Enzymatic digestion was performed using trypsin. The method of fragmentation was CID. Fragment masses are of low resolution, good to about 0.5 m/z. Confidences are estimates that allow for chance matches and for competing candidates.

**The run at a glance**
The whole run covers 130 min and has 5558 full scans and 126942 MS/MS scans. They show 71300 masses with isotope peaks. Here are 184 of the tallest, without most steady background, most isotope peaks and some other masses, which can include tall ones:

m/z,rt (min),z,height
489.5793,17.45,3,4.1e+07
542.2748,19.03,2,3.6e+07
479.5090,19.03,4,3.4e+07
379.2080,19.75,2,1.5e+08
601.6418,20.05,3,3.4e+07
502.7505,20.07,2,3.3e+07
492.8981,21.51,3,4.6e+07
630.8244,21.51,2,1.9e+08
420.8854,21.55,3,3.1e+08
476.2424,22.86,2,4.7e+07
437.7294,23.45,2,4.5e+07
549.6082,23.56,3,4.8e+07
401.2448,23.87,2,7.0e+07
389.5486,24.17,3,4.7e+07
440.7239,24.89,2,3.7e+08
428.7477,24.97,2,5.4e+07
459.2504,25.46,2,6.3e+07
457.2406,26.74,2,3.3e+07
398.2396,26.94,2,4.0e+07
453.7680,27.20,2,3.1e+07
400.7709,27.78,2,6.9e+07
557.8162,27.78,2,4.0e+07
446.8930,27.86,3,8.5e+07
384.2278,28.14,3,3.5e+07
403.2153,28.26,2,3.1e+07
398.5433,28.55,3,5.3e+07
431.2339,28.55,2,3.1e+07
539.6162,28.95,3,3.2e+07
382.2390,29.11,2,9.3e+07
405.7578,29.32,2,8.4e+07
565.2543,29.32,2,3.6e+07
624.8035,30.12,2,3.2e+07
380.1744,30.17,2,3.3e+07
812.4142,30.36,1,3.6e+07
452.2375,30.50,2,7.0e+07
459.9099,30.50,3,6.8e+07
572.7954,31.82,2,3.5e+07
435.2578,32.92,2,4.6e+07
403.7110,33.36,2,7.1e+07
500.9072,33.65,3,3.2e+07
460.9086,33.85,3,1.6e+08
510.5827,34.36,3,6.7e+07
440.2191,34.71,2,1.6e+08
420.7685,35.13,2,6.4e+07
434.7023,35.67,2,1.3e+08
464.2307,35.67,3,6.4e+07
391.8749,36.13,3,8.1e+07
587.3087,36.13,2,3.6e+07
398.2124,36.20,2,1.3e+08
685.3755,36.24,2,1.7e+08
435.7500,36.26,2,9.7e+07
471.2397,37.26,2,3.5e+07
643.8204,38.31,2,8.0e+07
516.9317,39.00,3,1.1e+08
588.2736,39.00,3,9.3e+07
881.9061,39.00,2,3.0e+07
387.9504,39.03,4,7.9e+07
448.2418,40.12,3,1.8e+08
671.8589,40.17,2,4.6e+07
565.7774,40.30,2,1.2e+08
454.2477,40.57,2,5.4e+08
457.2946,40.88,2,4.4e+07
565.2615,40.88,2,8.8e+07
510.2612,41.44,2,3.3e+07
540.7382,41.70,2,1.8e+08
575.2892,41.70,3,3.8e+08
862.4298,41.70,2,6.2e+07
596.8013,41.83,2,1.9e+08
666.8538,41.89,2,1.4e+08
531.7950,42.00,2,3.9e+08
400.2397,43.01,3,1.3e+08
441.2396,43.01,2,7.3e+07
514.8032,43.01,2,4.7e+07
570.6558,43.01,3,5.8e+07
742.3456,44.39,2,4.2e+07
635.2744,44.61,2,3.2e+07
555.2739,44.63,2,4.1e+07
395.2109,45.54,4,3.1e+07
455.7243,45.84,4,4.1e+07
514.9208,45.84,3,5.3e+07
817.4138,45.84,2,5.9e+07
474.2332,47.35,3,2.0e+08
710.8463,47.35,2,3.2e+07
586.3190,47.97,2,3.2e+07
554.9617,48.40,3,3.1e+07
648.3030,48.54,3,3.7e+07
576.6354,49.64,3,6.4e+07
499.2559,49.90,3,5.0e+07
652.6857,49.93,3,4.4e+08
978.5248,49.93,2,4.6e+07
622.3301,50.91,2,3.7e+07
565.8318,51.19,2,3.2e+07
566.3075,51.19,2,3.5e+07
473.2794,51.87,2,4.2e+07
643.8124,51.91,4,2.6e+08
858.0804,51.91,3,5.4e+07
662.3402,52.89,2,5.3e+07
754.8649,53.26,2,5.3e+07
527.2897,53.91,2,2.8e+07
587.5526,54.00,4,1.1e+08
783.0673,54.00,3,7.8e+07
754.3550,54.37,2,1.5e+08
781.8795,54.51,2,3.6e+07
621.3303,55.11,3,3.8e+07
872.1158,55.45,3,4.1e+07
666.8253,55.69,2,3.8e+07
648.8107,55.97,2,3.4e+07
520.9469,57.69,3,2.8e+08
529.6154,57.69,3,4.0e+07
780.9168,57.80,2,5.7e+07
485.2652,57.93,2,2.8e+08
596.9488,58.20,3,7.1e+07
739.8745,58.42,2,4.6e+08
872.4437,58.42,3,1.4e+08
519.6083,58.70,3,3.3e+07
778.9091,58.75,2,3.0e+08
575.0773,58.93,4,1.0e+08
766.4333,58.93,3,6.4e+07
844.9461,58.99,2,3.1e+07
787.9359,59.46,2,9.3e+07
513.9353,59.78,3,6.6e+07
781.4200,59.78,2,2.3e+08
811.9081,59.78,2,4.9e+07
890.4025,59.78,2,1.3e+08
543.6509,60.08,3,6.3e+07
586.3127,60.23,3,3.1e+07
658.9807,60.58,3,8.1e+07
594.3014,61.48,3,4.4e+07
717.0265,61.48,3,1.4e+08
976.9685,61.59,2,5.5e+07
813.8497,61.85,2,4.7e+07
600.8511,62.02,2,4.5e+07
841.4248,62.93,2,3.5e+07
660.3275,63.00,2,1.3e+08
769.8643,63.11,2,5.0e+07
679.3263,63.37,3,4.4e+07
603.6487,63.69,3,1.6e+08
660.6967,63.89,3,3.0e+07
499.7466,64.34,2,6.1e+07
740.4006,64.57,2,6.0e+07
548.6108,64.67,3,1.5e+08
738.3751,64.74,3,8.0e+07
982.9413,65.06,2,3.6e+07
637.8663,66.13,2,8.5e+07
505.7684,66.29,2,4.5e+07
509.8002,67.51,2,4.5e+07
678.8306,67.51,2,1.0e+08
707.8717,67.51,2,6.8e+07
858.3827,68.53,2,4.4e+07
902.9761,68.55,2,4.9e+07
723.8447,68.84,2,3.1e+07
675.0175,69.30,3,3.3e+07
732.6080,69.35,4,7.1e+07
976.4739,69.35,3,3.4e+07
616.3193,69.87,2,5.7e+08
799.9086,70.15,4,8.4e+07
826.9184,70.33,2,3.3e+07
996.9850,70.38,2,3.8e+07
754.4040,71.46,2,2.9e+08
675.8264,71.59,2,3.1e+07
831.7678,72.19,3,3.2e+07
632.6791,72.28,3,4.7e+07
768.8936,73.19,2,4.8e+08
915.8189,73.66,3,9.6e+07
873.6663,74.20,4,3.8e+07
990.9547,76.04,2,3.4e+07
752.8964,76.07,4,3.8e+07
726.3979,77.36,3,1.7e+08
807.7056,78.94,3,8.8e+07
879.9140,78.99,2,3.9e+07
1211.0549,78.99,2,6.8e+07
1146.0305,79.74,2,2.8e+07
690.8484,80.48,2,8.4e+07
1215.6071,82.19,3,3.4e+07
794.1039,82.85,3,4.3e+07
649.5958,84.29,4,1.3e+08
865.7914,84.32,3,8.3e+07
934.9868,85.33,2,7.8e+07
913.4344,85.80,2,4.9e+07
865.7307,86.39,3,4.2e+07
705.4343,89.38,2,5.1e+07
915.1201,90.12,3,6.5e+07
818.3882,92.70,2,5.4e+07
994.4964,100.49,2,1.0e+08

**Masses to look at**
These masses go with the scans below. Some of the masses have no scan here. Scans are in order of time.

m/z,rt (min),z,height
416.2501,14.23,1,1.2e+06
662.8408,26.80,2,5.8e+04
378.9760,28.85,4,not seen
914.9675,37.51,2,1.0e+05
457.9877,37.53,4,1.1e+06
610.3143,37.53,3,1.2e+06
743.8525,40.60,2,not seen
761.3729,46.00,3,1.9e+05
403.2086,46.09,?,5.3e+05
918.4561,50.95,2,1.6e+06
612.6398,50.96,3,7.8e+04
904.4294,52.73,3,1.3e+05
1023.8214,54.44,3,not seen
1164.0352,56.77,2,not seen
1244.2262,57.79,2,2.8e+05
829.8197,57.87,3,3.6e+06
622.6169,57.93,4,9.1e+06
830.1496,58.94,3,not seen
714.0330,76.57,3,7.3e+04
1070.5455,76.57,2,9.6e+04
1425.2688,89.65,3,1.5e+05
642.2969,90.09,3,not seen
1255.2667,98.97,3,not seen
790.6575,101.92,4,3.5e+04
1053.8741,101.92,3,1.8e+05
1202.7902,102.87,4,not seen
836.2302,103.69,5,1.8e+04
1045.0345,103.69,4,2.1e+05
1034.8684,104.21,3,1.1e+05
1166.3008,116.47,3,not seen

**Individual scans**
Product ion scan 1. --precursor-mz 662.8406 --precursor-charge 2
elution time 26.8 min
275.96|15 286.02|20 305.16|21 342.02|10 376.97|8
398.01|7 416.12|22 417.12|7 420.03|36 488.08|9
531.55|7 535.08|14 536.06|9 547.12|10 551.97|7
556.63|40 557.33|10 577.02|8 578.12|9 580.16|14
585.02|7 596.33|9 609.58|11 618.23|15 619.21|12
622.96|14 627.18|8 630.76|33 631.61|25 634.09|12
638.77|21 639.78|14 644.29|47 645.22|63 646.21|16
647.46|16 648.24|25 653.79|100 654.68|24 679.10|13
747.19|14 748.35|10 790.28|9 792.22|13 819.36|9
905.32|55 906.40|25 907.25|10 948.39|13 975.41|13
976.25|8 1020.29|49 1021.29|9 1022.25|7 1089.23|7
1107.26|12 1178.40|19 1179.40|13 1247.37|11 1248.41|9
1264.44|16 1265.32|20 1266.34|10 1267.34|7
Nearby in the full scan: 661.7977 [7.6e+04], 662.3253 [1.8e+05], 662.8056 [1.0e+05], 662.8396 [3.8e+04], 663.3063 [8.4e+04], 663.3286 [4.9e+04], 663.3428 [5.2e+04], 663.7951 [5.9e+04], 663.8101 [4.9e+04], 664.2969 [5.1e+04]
Ranked matches: unidentified

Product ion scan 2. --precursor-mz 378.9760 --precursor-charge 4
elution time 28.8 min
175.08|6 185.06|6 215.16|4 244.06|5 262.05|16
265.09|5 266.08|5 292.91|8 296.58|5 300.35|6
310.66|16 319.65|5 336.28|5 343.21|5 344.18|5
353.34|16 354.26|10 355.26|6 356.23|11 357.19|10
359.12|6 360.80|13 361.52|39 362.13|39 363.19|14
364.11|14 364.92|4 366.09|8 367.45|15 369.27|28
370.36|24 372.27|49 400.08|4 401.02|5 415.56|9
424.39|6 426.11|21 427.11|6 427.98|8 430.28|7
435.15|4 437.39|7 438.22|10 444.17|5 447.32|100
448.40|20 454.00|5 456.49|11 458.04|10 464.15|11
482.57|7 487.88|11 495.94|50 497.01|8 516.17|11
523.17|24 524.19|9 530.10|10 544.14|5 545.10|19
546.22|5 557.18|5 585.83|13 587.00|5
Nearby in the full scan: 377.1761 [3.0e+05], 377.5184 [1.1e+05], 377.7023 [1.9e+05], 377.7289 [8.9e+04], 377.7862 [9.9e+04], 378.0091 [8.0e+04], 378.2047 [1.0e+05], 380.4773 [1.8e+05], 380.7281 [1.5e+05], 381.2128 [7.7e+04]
Ranked matches:
1. KPEAPPPKVPEVPK	95%
Peak annotations: 244.06 y2; 310.66 b6^2; 343.21 y3; 426.11 b4; 427.11 b4 isotope; 447.32 y8^2; 495.94 y9^2; 523.17 b5; 524.19 b5 isotope; 585.83 b11^2

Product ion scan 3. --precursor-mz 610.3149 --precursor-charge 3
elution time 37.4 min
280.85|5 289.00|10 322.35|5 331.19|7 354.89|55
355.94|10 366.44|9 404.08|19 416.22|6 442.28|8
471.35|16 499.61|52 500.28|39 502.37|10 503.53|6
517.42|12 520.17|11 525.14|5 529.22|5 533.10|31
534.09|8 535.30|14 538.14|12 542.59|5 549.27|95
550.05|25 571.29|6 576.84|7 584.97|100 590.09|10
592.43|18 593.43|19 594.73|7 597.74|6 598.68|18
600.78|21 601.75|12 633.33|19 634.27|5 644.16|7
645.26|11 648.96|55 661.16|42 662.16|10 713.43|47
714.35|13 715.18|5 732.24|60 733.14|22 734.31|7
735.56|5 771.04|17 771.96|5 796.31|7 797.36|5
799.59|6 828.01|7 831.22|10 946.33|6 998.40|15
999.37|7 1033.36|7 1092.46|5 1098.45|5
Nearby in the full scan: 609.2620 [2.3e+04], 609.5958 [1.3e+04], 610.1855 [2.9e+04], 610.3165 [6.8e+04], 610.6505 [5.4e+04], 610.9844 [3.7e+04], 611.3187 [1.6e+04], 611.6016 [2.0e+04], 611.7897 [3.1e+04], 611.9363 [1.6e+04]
Ranked matches:
1. RHILIYSDVAQEDGGR	99%
Peak annotations: 289.00 y3; 331.19 y6^2; 366.44 b9^3 or y7^2; 404.08 y4; 416.22 y8^2; 442.28 b7^2; 499.61 b8^2; 517.42 y10^2; 520.17 b4; 533.10 y5; 534.09 y5 isotope; 549.27 b9^2; 584.97 b10^2; 598.68 y11^2; 633.33 b5; 634.27 b5 isotope; 644.16 y6-NH3; 648.96 b11^2; 661.16 y6; 662.16 y6 isotope; 713.43 b12^2; 732.24 y7; 733.14 y7 isotope; 771.04 b13^2; 796.31 b6; 831.22 y8; 946.33 y9; 998.40 b8; 999.37 b8 isotope; 1033.36 y10

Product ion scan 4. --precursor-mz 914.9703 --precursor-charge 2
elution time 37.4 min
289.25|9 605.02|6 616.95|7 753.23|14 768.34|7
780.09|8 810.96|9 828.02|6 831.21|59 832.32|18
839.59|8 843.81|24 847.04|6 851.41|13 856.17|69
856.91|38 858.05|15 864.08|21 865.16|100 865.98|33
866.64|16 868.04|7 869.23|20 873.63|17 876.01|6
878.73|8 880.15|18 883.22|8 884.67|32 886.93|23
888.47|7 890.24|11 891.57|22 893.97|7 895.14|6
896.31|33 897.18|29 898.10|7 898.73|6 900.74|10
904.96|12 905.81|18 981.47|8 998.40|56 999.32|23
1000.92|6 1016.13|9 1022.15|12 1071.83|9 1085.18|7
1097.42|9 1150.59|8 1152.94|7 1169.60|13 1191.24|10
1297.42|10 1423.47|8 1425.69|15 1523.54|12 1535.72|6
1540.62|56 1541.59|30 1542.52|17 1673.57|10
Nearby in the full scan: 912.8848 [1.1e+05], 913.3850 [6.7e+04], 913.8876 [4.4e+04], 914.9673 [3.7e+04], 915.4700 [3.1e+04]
The same neutral mass as scan 3, at another charge and at about the same time. Recurring here: scan 3's b8, y3 and y8.
Ranked matches:
1. RHILIYSDVAQEDGGR	90%
Peak annotations: 289.25 y3; 831.21 y8; 832.32 y8 isotope; 883.22 b7; 905.81 prec-H2O^2; 981.47 b8-NH3; 998.40 b8; 999.32 b8 isotope; 1097.42 b9; 1150.59 b10-H2O; 1425.69 b12; 1523.54 b13-NH3; 1535.72 y14; 1540.62 b13; 1541.59 b13 isotope

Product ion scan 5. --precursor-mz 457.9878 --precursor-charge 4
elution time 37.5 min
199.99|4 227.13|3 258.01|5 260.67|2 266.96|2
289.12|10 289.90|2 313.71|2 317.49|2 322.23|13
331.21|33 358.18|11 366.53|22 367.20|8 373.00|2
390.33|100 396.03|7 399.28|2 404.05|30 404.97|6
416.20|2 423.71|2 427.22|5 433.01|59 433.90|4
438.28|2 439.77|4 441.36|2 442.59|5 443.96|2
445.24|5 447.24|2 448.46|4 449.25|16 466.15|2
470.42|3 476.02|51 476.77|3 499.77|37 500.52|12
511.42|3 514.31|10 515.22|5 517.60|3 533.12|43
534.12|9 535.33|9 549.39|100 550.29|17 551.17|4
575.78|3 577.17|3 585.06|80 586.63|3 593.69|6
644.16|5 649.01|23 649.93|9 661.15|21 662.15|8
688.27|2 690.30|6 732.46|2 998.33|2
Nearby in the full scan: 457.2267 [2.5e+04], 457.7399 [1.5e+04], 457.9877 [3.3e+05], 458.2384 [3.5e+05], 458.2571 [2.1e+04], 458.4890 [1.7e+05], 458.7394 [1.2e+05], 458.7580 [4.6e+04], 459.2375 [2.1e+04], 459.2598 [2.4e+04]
Same neutral mass as scan 3, in a different charge state and at about the same time. Recurring here: that scan's b10^2, b11^2, y3, y4, y5, y6, y6^2 and y8^2.
Ranked matches:
1. RHILIYSDVAQEDGGR	99%
Peak annotations: 289.12 y3; 331.21 y6^2; 366.53 y7^2 or b9^3; 390.33 b10^3; 404.05 y4; 404.97 y4 isotope; 416.20 y8^2; 433.01 b11^3; 476.02 b12^3; 499.77 b8^2; 514.31 b13^3; 533.12 y5; 534.12 y5 isotope; 549.39 b9^2; 585.06 b10^2; 644.16 y6-NH3; 649.01 b11^2; 661.15 y6; 662.15 y6 isotope; 998.33 b8

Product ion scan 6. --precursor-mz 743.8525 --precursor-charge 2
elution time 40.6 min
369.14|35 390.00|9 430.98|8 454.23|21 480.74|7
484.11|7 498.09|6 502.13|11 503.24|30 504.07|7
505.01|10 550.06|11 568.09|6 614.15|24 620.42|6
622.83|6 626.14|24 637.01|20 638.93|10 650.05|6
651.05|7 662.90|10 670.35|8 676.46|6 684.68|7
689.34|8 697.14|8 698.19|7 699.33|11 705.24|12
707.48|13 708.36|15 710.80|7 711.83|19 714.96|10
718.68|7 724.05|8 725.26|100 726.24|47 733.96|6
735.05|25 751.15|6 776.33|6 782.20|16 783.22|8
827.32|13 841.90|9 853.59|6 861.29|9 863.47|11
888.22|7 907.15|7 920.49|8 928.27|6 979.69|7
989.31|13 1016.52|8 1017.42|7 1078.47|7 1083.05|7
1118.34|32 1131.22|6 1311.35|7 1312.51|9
Ranked matches:
1. DSCSAQLGVQEPPR	55%
Peak annotations: 369.14 y3; 498.09 y4; 503.24 y9-H2O^2; 626.14 y5; 705.24 b7; 725.26 y6; 726.24 y6 isotope; 735.05 prec-H2O^2; 782.20 y7; 783.22 y7 isotope; 861.29 b9; 989.31 b10; 1118.34 b11; 1312.51 b13

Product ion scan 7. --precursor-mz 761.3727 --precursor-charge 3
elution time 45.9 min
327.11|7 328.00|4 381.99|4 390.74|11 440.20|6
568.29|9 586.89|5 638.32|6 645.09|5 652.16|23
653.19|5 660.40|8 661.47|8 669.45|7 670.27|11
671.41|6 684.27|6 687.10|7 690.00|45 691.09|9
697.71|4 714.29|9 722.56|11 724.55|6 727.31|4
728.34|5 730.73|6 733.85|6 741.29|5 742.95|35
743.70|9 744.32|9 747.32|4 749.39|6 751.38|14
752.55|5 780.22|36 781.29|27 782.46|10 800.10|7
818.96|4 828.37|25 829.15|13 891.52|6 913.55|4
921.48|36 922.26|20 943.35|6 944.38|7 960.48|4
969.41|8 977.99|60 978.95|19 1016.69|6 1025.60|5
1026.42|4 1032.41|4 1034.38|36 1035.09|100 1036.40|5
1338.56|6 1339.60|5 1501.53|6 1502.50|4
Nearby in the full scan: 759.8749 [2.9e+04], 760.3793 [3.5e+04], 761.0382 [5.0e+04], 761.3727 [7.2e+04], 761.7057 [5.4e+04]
Ranked matches:
1. NVIIWGNHSSTQYPDVN(+0.98)HAK as its M+1 isotope	85%
Peak annotations: 327.11 b3; 440.20 b4; 669.45 b12^2; 684.27 y6; 690.00 y18^3; 742.95 y13^2; 828.37 y15^2; 921.48 y16^2; 944.38 y8; 977.99 y17^2; 1032.41 b18^2; 1034.38 y18^2

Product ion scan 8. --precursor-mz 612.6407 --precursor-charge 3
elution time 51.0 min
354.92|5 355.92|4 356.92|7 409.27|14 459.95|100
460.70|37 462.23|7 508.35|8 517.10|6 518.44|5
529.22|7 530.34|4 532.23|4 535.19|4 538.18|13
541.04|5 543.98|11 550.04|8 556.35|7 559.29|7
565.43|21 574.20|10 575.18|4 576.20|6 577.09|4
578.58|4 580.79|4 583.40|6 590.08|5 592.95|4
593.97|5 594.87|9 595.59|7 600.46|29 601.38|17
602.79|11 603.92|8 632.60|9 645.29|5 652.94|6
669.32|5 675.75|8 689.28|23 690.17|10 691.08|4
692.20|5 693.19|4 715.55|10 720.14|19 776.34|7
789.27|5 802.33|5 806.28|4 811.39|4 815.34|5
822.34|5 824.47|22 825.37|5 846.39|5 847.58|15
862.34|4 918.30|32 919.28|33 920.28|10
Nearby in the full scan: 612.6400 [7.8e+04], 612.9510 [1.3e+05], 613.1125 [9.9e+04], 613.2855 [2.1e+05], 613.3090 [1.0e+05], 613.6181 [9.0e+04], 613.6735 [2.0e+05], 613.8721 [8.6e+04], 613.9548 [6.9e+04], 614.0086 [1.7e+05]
Ranked matches:
1. STPSSVSTVSTIC(+57.02)PGDLK	99%
Peak annotations: 459.95 b5; 529.22 y5; 559.29 b6; 565.43 b12-H2O^2; 574.20 b12^2; 689.28 y6; 690.17 y6 isotope; 802.33 y7; 824.47 y16^2; 846.39 b9

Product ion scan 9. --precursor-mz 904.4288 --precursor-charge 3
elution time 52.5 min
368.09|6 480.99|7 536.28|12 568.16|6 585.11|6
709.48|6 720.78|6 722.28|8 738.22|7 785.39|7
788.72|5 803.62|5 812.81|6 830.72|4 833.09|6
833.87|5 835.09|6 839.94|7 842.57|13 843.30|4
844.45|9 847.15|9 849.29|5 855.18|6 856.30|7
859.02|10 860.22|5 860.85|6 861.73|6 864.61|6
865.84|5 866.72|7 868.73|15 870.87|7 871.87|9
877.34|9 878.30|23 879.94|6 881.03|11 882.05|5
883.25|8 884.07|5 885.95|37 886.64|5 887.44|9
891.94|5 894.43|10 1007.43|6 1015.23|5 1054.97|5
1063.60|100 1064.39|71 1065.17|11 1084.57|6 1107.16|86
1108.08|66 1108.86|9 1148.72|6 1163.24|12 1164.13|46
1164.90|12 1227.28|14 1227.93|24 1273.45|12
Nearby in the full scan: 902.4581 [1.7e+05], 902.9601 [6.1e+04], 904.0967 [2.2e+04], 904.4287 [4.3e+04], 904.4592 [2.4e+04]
Ranked matches: no confident match

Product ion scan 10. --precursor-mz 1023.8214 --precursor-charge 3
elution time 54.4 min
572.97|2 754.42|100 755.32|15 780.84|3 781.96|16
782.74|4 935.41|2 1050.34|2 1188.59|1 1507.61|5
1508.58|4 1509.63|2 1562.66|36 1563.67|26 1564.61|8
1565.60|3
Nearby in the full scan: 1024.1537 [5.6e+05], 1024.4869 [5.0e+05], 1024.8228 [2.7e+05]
Ranked matches:
1. FSPDDKLLASC(+57.02)SADGTLKLWDATSAN(+0.98)ER	50%
Peak annotations: 754.42 b14^2; 781.96 y14^2; 1050.34 y9; 1507.61 b14; 1508.58 b14 isotope; 1562.66 y14; 1563.67 y14 isotope

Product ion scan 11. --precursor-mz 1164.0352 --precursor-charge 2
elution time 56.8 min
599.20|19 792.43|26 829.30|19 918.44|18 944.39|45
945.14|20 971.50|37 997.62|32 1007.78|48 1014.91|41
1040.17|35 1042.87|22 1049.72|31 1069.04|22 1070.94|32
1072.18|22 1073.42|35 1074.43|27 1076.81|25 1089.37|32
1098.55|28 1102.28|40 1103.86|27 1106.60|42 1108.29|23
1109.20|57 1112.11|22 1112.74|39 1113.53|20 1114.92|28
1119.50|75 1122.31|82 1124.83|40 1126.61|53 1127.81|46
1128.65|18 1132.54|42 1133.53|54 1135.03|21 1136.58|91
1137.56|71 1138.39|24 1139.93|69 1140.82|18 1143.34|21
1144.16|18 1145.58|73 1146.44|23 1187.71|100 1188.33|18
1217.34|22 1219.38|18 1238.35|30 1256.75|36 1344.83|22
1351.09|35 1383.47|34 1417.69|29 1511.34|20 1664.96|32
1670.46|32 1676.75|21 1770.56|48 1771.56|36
Ranked matches:
1. ILAQMTGTEYM(+15.99)QDPDEEALR	90%
Peak annotations: 599.20 y5-H2O; 829.30 y7; 944.39 y8; 1098.55 y19-H2O^2; 1108.29 b10; 1219.38 y10; 1383.47 b12; 1770.56 y15; 1771.56 y15 isotope

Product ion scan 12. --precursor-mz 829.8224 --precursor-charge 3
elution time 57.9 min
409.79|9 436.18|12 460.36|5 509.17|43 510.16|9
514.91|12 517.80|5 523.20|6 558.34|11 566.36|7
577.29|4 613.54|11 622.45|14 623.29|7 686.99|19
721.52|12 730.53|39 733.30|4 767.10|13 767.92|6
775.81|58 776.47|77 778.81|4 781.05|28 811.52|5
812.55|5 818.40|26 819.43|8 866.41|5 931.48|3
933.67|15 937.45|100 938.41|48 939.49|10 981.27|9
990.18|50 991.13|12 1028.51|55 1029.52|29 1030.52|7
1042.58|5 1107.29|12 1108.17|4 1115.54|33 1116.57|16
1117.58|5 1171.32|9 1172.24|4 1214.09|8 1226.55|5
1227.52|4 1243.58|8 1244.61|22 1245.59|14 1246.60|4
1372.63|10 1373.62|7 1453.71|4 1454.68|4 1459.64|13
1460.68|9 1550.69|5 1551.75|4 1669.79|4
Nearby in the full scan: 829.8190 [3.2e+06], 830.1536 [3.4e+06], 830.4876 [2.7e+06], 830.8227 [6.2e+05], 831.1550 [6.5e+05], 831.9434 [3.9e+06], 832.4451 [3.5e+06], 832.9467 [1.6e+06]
Ranked matches:
1. RPIPISTTAPPIQSPLPVIPHQK	99%
Peak annotations: 436.18 a4; 509.17 y4; 510.16 y4 isotope; 514.91 y9^2; 558.34 y10^2; 566.36 b11^2; 577.29 b5; 622.45 y11^2; 686.99 b13^2; 721.52 b14-H2O^2 or y6; 730.53 b14^2; 767.10 y14-H2O^2; 775.81 y14^2; 778.81 b15^2; 781.05 b22^3; 811.52 y15^2; 818.40 y7; 819.43 y7 isotope; 866.41 b8; 931.48 y8; 933.67 b18^2; 937.45 b9; 938.41 b9 isotope; 981.27 b19-H2O^2; 990.18 b19^2; 1028.51 y9; 1029.52 y9 isotope; 1107.29 b21^2; 1115.54 y10; 1116.57 y10 isotope; 1171.32 b22^2; 1243.58 y11; 1244.61 b12; 1245.59 b12 isotope; 1372.63 b13; 1373.62 b13 isotope; 1453.71 y13; 1454.68 y13 isotope; 1459.64 b14; 1460.68 b14 isotope; 1550.69 y14; 1551.75 y14 isotope; 1669.79 b16

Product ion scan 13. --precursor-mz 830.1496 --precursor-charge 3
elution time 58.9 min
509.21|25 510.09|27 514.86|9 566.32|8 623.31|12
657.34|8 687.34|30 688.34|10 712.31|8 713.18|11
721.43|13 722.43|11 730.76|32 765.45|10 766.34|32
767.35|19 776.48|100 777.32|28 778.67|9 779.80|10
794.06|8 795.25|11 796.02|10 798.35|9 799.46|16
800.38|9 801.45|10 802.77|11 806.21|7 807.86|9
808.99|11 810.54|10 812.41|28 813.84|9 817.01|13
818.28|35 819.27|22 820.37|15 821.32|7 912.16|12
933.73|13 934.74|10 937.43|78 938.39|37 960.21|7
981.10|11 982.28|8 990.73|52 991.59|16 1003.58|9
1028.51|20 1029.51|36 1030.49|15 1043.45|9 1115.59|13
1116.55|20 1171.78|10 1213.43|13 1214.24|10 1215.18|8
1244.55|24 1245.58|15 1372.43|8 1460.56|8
Relative to scan 12, this peptide measures about 0.98 Da heavier. The peaks in common include scan 12's b13^2, b14^2, b22^2, y4, y7, y9, y9^2 and y10.
Ranked matches:
1. RPIPISTTAPPIQ(+0.98)SPLPVIPHQK	90%
Peak annotations: 509.21 y4; 514.86 y9^2; 566.32 b11^2; 623.31 b12^2 or y11^2; 687.34 b13^2; 721.43 y6; 730.76 b14^2; 765.45 b7; 776.48 y14^2; 779.80 b15^2; 801.45 y7-NH3; 812.41 y15^2; 818.28 y7; 819.27 y7 isotope; 937.43 b9; 938.39 b9 isotope; 990.73 b19^2; 1028.51 y9; 1115.59 y10; 1171.78 b22^2; 1244.55 y11 or b12; 1460.56 b14

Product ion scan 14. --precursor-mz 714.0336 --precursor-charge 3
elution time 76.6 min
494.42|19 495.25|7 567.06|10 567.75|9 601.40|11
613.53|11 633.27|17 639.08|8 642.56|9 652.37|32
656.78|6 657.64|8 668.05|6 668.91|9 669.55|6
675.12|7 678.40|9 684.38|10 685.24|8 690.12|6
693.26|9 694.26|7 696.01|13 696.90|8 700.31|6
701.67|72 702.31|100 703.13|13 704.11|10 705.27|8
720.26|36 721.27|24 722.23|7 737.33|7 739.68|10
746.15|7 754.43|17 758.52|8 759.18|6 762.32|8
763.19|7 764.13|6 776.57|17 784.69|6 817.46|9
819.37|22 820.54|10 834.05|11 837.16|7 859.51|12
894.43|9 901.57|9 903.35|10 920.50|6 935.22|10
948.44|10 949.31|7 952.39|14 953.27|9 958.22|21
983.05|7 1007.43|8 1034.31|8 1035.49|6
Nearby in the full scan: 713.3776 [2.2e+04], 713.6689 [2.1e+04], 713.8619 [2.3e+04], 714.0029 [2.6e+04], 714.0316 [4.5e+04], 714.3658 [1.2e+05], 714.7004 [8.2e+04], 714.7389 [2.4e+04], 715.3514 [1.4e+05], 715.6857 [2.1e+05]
Ranked matches:
1. AEVEEYDVVVSTVSPTFIR	99%
Peak annotations: 633.27 y5; 652.37 b12-H2O^2; 701.67 b13-H2O^2 or y13-H2O^2; 720.26 y6; 754.43 b14^2; 819.37 y7; 820.54 y7 isotope; 920.50 y8; 935.22 b8; 1007.43 y9; 1034.31 b9; 1035.49 b9 isotope

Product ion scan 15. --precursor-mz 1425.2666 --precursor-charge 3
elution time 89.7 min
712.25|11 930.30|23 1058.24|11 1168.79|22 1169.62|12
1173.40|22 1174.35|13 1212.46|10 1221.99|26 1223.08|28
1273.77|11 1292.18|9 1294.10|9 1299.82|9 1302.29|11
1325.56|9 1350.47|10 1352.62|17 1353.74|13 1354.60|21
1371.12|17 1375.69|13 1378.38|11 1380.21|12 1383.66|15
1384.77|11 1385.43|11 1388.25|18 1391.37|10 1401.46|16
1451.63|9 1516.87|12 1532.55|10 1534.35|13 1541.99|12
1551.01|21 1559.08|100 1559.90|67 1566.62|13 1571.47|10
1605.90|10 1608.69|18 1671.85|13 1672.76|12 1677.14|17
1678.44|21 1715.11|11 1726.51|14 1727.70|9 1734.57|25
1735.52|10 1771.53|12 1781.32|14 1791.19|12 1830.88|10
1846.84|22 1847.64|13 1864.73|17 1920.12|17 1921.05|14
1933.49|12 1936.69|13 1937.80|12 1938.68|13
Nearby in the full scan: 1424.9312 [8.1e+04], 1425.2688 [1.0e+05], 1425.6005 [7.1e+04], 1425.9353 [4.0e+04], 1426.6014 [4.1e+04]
Ranked matches:
1. EGVMEFLLAN(+0.98)HPLDC(+57.02)PIC(+57.02)DQGGEC(+57.02)DLQ(+0.98)DQSMMFGSDR	35%
2. EGVMEFLLANHPLDC(+57.02)PIC(+57.02)DQGGEC(+57.02)DLQ(+0.98)DQSMMFGSDR as its M+1 isotope	25%
3. EGVMEFLLANHPLDC(+57.02)PIC(+57.02)DQ(+0.98)GGEC(+57.02)DLQ(+0.98)DQSMMFGSDR	10%
4. EGVMEFLLAN(+0.98)HPLDC(+57.02)PIC(+57.02)DQ(+0.98)GGEC(+57.02)DLQDQSMMFGSDR	5%
Peak annotations (top candidate): 712.25 y6; 930.30 y8; 1058.24 y9; 1168.79 y20^2; 1173.40 y10; 1174.35 y10 isotope; 1516.87 y26^2; 1551.01 b27^2; 1608.69 b28^2; 1678.44 y29^2; 1734.57 y30^2; 1791.19 y31^2; 1864.73 y32^2

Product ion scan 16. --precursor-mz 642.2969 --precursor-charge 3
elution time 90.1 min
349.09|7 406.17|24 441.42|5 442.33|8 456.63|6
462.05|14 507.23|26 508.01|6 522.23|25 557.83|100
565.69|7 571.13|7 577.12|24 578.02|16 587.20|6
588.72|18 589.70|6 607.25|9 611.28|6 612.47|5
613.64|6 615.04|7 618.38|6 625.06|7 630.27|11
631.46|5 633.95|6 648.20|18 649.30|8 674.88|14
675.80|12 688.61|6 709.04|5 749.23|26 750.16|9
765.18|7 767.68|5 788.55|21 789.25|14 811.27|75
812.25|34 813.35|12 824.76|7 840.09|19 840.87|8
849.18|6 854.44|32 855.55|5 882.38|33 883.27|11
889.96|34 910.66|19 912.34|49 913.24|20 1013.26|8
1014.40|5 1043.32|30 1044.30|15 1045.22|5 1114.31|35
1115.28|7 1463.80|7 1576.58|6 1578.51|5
Ranked matches:
1. LDEDYLYMAYADIMAK	99%
Peak annotations: 349.09 y3; 406.17 y7^2; 456.63 b7^2; 462.05 y4; 507.23 y9^2; 522.23 b8^2; 557.83 b9^2; 577.12 y5; 588.72 y10^2; 630.27 b10-H2O^2 or y6-H2O; 648.20 y6; 649.30 y6 isotope; 674.88 b11^2; 749.23 b6; 750.16 b6 isotope; 788.55 b13^2; 811.27 y7; 812.25 y7 isotope; 854.44 b14^2; 882.38 y8; 883.27 y8 isotope; 889.96 b15^2; 912.34 b7; 913.24 b7 isotope; 1013.26 y9; 1014.40 y9 isotope; 1043.32 b8; 1044.30 b8 isotope; 1114.31 b9; 1115.28 b9 isotope; 1576.58 b13

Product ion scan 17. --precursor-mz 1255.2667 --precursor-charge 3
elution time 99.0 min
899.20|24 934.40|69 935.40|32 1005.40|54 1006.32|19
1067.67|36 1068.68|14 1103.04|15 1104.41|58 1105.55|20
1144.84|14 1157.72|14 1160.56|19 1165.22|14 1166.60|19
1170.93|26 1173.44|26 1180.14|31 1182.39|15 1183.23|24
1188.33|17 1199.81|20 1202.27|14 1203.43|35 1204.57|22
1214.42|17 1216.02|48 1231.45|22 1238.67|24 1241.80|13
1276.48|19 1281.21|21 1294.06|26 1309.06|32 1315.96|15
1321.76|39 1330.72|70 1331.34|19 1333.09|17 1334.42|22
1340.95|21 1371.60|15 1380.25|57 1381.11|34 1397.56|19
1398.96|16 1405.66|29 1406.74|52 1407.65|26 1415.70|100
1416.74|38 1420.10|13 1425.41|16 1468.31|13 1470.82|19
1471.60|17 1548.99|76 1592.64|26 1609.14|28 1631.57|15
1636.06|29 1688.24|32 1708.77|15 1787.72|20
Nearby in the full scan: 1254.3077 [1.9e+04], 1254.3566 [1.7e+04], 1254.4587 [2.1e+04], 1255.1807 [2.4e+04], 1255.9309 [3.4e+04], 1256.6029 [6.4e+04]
Ranked matches:
1. DSYGASSPWC(+57.02)DYQLRPNFTIAMVVAPELFTAEK	90%
Peak annotations: 934.40 y8; 935.40 y8 isotope; 1005.40 y9; 1006.32 y9 isotope; 1067.67 y19^2; 1104.41 y10; 1105.55 y10 isotope; 1170.93 b20-H2O^2; 1180.14 b20^2; 1188.33 y21^2; 1203.43 y11; 1204.57 y11 isotope; 1216.02 b21^2; 1281.21 b22^2; 1330.72 b23^2; 1380.25 b24^2; 1405.66 y13; 1415.70 b25^2; 1548.99 y26^2; 1592.64 y27^2

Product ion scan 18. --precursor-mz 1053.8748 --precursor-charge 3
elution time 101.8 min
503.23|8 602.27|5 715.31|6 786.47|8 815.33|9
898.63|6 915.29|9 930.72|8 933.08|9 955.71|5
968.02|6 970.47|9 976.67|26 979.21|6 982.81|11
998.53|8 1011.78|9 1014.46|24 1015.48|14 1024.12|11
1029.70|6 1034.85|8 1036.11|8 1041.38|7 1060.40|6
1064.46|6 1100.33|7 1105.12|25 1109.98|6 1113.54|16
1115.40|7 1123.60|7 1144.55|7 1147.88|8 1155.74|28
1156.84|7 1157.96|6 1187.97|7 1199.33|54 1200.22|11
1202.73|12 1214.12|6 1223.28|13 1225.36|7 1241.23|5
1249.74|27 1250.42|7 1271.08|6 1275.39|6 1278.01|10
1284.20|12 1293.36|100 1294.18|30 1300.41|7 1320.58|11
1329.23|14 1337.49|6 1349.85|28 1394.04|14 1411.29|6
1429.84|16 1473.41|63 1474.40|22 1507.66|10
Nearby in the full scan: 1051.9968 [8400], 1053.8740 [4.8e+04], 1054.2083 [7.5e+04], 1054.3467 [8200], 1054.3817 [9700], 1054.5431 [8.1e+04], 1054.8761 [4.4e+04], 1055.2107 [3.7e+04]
Ranked matches:
1. TLSC(+57.02)LSTSTDAASVVHSTDLVVEAIVENLK	99%
Peak annotations: 503.23 y4; 602.27 y5; 715.31 y6; 786.47 y7; 915.29 y8; 933.08 y17^2; 976.67 y18^2; 982.81 y28^3; 1014.46 y9; 1015.48 y9 isotope; 1024.12 b20^2; 1105.12 y21^2; 1113.54 y10; 1155.74 y22^2; 1199.33 y23^2; 1214.12 b24-H2O^2; 1223.28 b24^2; 1249.74 y24^2; 1284.20 y25-H2O^2; 1293.36 y25^2; 1329.23 b26^2; 1349.85 y26^2; 1394.04 b27^2; 1429.84 y27^2; 1473.41 y28^2; 1507.66 b29^2

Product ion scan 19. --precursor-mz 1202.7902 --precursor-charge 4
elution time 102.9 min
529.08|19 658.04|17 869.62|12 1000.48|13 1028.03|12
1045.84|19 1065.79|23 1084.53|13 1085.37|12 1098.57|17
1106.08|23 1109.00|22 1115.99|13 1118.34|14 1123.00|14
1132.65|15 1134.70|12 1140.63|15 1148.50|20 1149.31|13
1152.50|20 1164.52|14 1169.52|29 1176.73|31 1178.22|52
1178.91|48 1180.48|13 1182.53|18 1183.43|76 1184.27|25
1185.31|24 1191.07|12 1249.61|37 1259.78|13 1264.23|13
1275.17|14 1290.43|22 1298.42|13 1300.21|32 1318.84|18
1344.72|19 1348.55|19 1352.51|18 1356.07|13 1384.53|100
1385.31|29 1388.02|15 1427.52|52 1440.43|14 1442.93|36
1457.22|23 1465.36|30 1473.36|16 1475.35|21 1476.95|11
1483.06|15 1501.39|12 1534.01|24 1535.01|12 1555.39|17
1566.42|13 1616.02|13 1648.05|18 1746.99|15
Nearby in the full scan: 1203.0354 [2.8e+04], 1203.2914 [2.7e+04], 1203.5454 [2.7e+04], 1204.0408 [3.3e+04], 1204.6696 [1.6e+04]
Ranked matches:
1. (+42.01)-MNQIEPGVQYNYVYDEDEYMIQEEEWDRDLLLDPAWEK	90%
Peak annotations: 529.08 b4; 1084.53 y9; 1182.53 y10-NH3; 1290.43 y20^2; 1300.21 y30^3; 1384.53 y33^3; 1427.52 y34^3; 1465.36 y35^3; 1476.95 y23^2; 1616.02 y25^2; 1746.99 y27^2

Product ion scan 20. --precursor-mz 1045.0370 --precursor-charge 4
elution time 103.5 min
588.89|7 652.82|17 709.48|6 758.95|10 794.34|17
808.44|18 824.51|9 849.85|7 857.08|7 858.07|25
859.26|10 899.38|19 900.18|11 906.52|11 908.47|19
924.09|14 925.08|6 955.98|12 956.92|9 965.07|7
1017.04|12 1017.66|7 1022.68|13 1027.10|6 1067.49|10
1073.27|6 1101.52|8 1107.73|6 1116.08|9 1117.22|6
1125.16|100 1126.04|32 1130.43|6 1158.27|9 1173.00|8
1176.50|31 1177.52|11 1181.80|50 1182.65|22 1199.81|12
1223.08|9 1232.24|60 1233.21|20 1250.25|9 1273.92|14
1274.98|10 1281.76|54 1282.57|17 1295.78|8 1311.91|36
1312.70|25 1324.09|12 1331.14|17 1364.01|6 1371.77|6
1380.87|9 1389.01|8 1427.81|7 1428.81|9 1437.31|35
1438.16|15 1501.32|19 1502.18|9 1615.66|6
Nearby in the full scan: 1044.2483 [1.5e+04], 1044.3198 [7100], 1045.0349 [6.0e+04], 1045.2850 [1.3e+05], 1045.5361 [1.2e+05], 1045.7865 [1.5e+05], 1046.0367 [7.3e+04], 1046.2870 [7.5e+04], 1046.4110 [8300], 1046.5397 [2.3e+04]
Ranked matches:
1. MLLADQGQSWKEEVVTIDTWMQGLLKPTC(+57.02)LYGQLPK	99%
Peak annotations: 588.89 y10^2; 652.82 y11^2; 709.48 y12^2; 758.95 b13^2; 808.44 b14^2; 858.07 b15^2; 908.47 b16^2; 924.09 y16^2; 965.07 b17^2; 1017.04 y17^2 or y26^3; 1022.68 b18^2; 1067.49 y18^2 or b28^3; 1073.27 b19^2; 1107.73 y28^3; 1116.08 y19-H2O^2; 1125.16 y19^2; 1130.43 b10; 1176.50 y10; 1177.52 y10 isotope; 1181.80 y20^2; 1281.76 y22^2; 1295.78 b22^2; 1311.91 y34^3; 1324.09 b23^2; 1331.14 y23^2; 1371.77 b24-H2O^2; 1380.87 b24^2; 1437.31 b25^2; 1501.32 b26^2; 1615.66 b14

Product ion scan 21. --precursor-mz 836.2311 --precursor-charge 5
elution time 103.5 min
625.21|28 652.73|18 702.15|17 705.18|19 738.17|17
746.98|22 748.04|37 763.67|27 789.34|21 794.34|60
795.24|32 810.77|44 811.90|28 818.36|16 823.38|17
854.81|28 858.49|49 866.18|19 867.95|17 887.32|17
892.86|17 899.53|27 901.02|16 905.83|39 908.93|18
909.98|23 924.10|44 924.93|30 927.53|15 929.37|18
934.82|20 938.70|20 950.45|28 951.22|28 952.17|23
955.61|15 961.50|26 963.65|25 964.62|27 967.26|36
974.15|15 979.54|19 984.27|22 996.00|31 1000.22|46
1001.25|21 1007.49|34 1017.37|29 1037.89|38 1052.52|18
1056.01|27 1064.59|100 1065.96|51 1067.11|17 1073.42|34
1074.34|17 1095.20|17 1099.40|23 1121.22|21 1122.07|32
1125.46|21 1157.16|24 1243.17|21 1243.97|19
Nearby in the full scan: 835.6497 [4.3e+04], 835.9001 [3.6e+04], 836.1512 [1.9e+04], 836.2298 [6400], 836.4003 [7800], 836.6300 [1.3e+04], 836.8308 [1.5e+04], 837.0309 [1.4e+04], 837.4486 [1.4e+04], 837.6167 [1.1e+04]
Ranked matches:
1. MLLADQGQSWKEEVVTIDTWMQGLLKPTC(+57.02)LYGQLPK	90%
Peak annotations: 818.36 y7; 924.10 y16^2; 961.50 y8-NH3; 1073.42 b19^2

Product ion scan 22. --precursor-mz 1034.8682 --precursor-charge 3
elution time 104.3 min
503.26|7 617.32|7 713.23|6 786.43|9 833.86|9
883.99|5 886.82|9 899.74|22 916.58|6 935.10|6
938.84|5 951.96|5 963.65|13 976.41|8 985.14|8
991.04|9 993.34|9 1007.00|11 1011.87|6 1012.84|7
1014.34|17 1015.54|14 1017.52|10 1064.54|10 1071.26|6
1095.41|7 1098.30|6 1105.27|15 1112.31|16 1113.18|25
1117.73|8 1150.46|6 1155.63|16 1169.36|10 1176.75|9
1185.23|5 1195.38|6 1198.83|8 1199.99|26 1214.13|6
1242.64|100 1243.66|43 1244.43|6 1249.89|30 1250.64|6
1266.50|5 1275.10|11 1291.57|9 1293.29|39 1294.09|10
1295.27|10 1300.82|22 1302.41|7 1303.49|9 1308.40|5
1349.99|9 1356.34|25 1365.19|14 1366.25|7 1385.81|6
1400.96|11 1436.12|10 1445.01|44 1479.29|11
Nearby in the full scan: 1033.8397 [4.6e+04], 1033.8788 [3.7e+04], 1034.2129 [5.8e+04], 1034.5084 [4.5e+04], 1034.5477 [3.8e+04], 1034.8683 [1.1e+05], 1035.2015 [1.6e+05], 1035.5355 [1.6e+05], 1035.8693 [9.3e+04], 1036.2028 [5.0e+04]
Relative to scan 18, this peptide measures about 57.02 Da lighter. The peaks in common include scan 18's y7, y9, y18^2, y21^2, y22^2, y24^2, y25^2 and y26^2. Shifted by that mass, divided by the ion's charge: scan 18's b26^2 to 1300.82, b27^2 to 1365.19, y28^2 to 1445.01, y28^3 to 963.65.
Ranked matches:
1. TLSCLSTSTDAASVVHSTDLVVEAIVENLK	99%
Peak annotations: 503.26 y4; 786.43 y7; 833.86 y15^2 or y24^3; 938.84 b19^2; 963.65 y28^3; 976.41 y18^2; 1014.34 y9; 1105.27 y21^2; 1155.63 y22^2; 1249.89 y24^2; 1291.57 b26-H2O^2; 1293.29 y25^2; 1300.82 b26^2; 1349.99 y26^2; 1356.34 b27-H2O^2; 1365.19 b27^2; 1445.01 y28^2

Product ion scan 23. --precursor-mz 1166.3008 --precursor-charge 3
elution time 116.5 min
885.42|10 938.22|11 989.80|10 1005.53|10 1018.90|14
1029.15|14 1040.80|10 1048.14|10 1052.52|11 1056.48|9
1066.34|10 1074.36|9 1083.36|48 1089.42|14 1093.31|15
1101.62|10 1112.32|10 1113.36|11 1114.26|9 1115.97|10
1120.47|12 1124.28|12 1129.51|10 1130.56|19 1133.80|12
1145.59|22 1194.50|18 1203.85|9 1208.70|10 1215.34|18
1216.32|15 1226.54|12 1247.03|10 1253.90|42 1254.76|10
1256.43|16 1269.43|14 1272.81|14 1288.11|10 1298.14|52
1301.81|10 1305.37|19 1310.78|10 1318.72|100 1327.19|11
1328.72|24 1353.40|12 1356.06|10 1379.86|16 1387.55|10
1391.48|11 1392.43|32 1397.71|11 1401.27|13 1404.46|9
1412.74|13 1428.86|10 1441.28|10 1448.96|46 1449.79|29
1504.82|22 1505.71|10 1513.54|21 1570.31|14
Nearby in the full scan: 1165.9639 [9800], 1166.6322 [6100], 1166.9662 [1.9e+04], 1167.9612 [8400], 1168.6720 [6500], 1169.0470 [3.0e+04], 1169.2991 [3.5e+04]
Ranked matches:
1. VAGMLQNFEGNAVAAIAGGLVDAEALVALKDLLN(+0.98)K	15%
2. VAGMLQNFEGN(+0.98)AVAAIAGGLVDAEALVALKDLLNK	15%
3. VAGMLQNFEGNAVAAIAGGLVDAEALVALKDLLNK as its M+1 isotope	15%
Peak annotations (top candidate): 1048.14 y21^2; 1083.36 y22^2; 1253.90 y26^2; 1318.72 y27^2; 1327.19 b28^2; 1392.43 y28^2; 1448.96 y29^2; 1513.54 y30^2

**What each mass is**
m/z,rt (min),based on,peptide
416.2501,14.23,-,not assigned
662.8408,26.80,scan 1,not assigned
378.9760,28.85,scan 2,KPEAPPPKVPEVPK
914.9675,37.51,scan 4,RHILIYSDVAQEDGGR
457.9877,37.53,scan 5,RHILIYSDVAQEDGGR
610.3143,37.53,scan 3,RHILIYSDVAQEDGGR
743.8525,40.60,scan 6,DSCSAQLGVQEPPR (uncertain)
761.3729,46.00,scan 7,NVIIWGNHSSTQYPDVN(+0.98)HAK as its M+1 isotope
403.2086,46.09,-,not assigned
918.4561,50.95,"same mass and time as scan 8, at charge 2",STPSSVSTVSTIC(+57.02)PGDLK
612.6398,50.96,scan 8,STPSSVSTVSTIC(+57.02)PGDLK
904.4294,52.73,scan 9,not assigned
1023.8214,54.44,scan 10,FSPDDKLLASC(+57.02)SADGTLKLWDATSAN(+0.98)ER (uncertain)
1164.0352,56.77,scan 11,ILAQMTGTEYM(+15.99)QDPDEEALR
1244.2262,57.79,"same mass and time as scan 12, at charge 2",RPIPISTTAPPIQSPLPVIPHQK
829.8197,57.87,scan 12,RPIPISTTAPPIQSPLPVIPHQK
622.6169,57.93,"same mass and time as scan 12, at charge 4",RPIPISTTAPPIQSPLPVIPHQK
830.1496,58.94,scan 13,RPIPISTTAPPIQ(+0.98)SPLPVIPHQK
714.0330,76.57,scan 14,AEVEEYDVVVSTVSPTFIR
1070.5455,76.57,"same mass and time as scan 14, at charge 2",AEVEEYDVVVSTVSPTFIR
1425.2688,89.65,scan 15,EGVMEFLLAN(+0.98)HPLDC(+57.02)PIC(+57.02)DQGGEC(+57.02)DLQ(+0.98)DQSMMFGSDR (only a guess)
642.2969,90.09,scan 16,LDEDYLYMAYADIMAK
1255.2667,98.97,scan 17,DSYGASSPWC(+57.02)DYQLRPNFTIAMVVAPELFTAEK
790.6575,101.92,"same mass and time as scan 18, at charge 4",TLSC(+57.02)LSTSTDAASVVHSTDLVVEAIVENLK
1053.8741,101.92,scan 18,TLSC(+57.02)LSTSTDAASVVHSTDLVVEAIVENLK
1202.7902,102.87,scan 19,(+42.01)-MNQIEPGVQYNYVYDEDEYMIQEEEWDRDLLLDPAWEK
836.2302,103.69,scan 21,MLLADQGQSWKEEVVTIDTWMQGLLKPTC(+57.02)LYGQLPK
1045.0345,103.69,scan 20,MLLADQGQSWKEEVVTIDTWMQGLLKPTC(+57.02)LYGQLPK
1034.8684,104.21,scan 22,TLSCLSTSTDAASVVHSTDLVVEAIVENLK
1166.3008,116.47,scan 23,VAGMLQNFEGNAVAAIAGGLVDAEALVALKDLLN(+0.98)K (only a guess)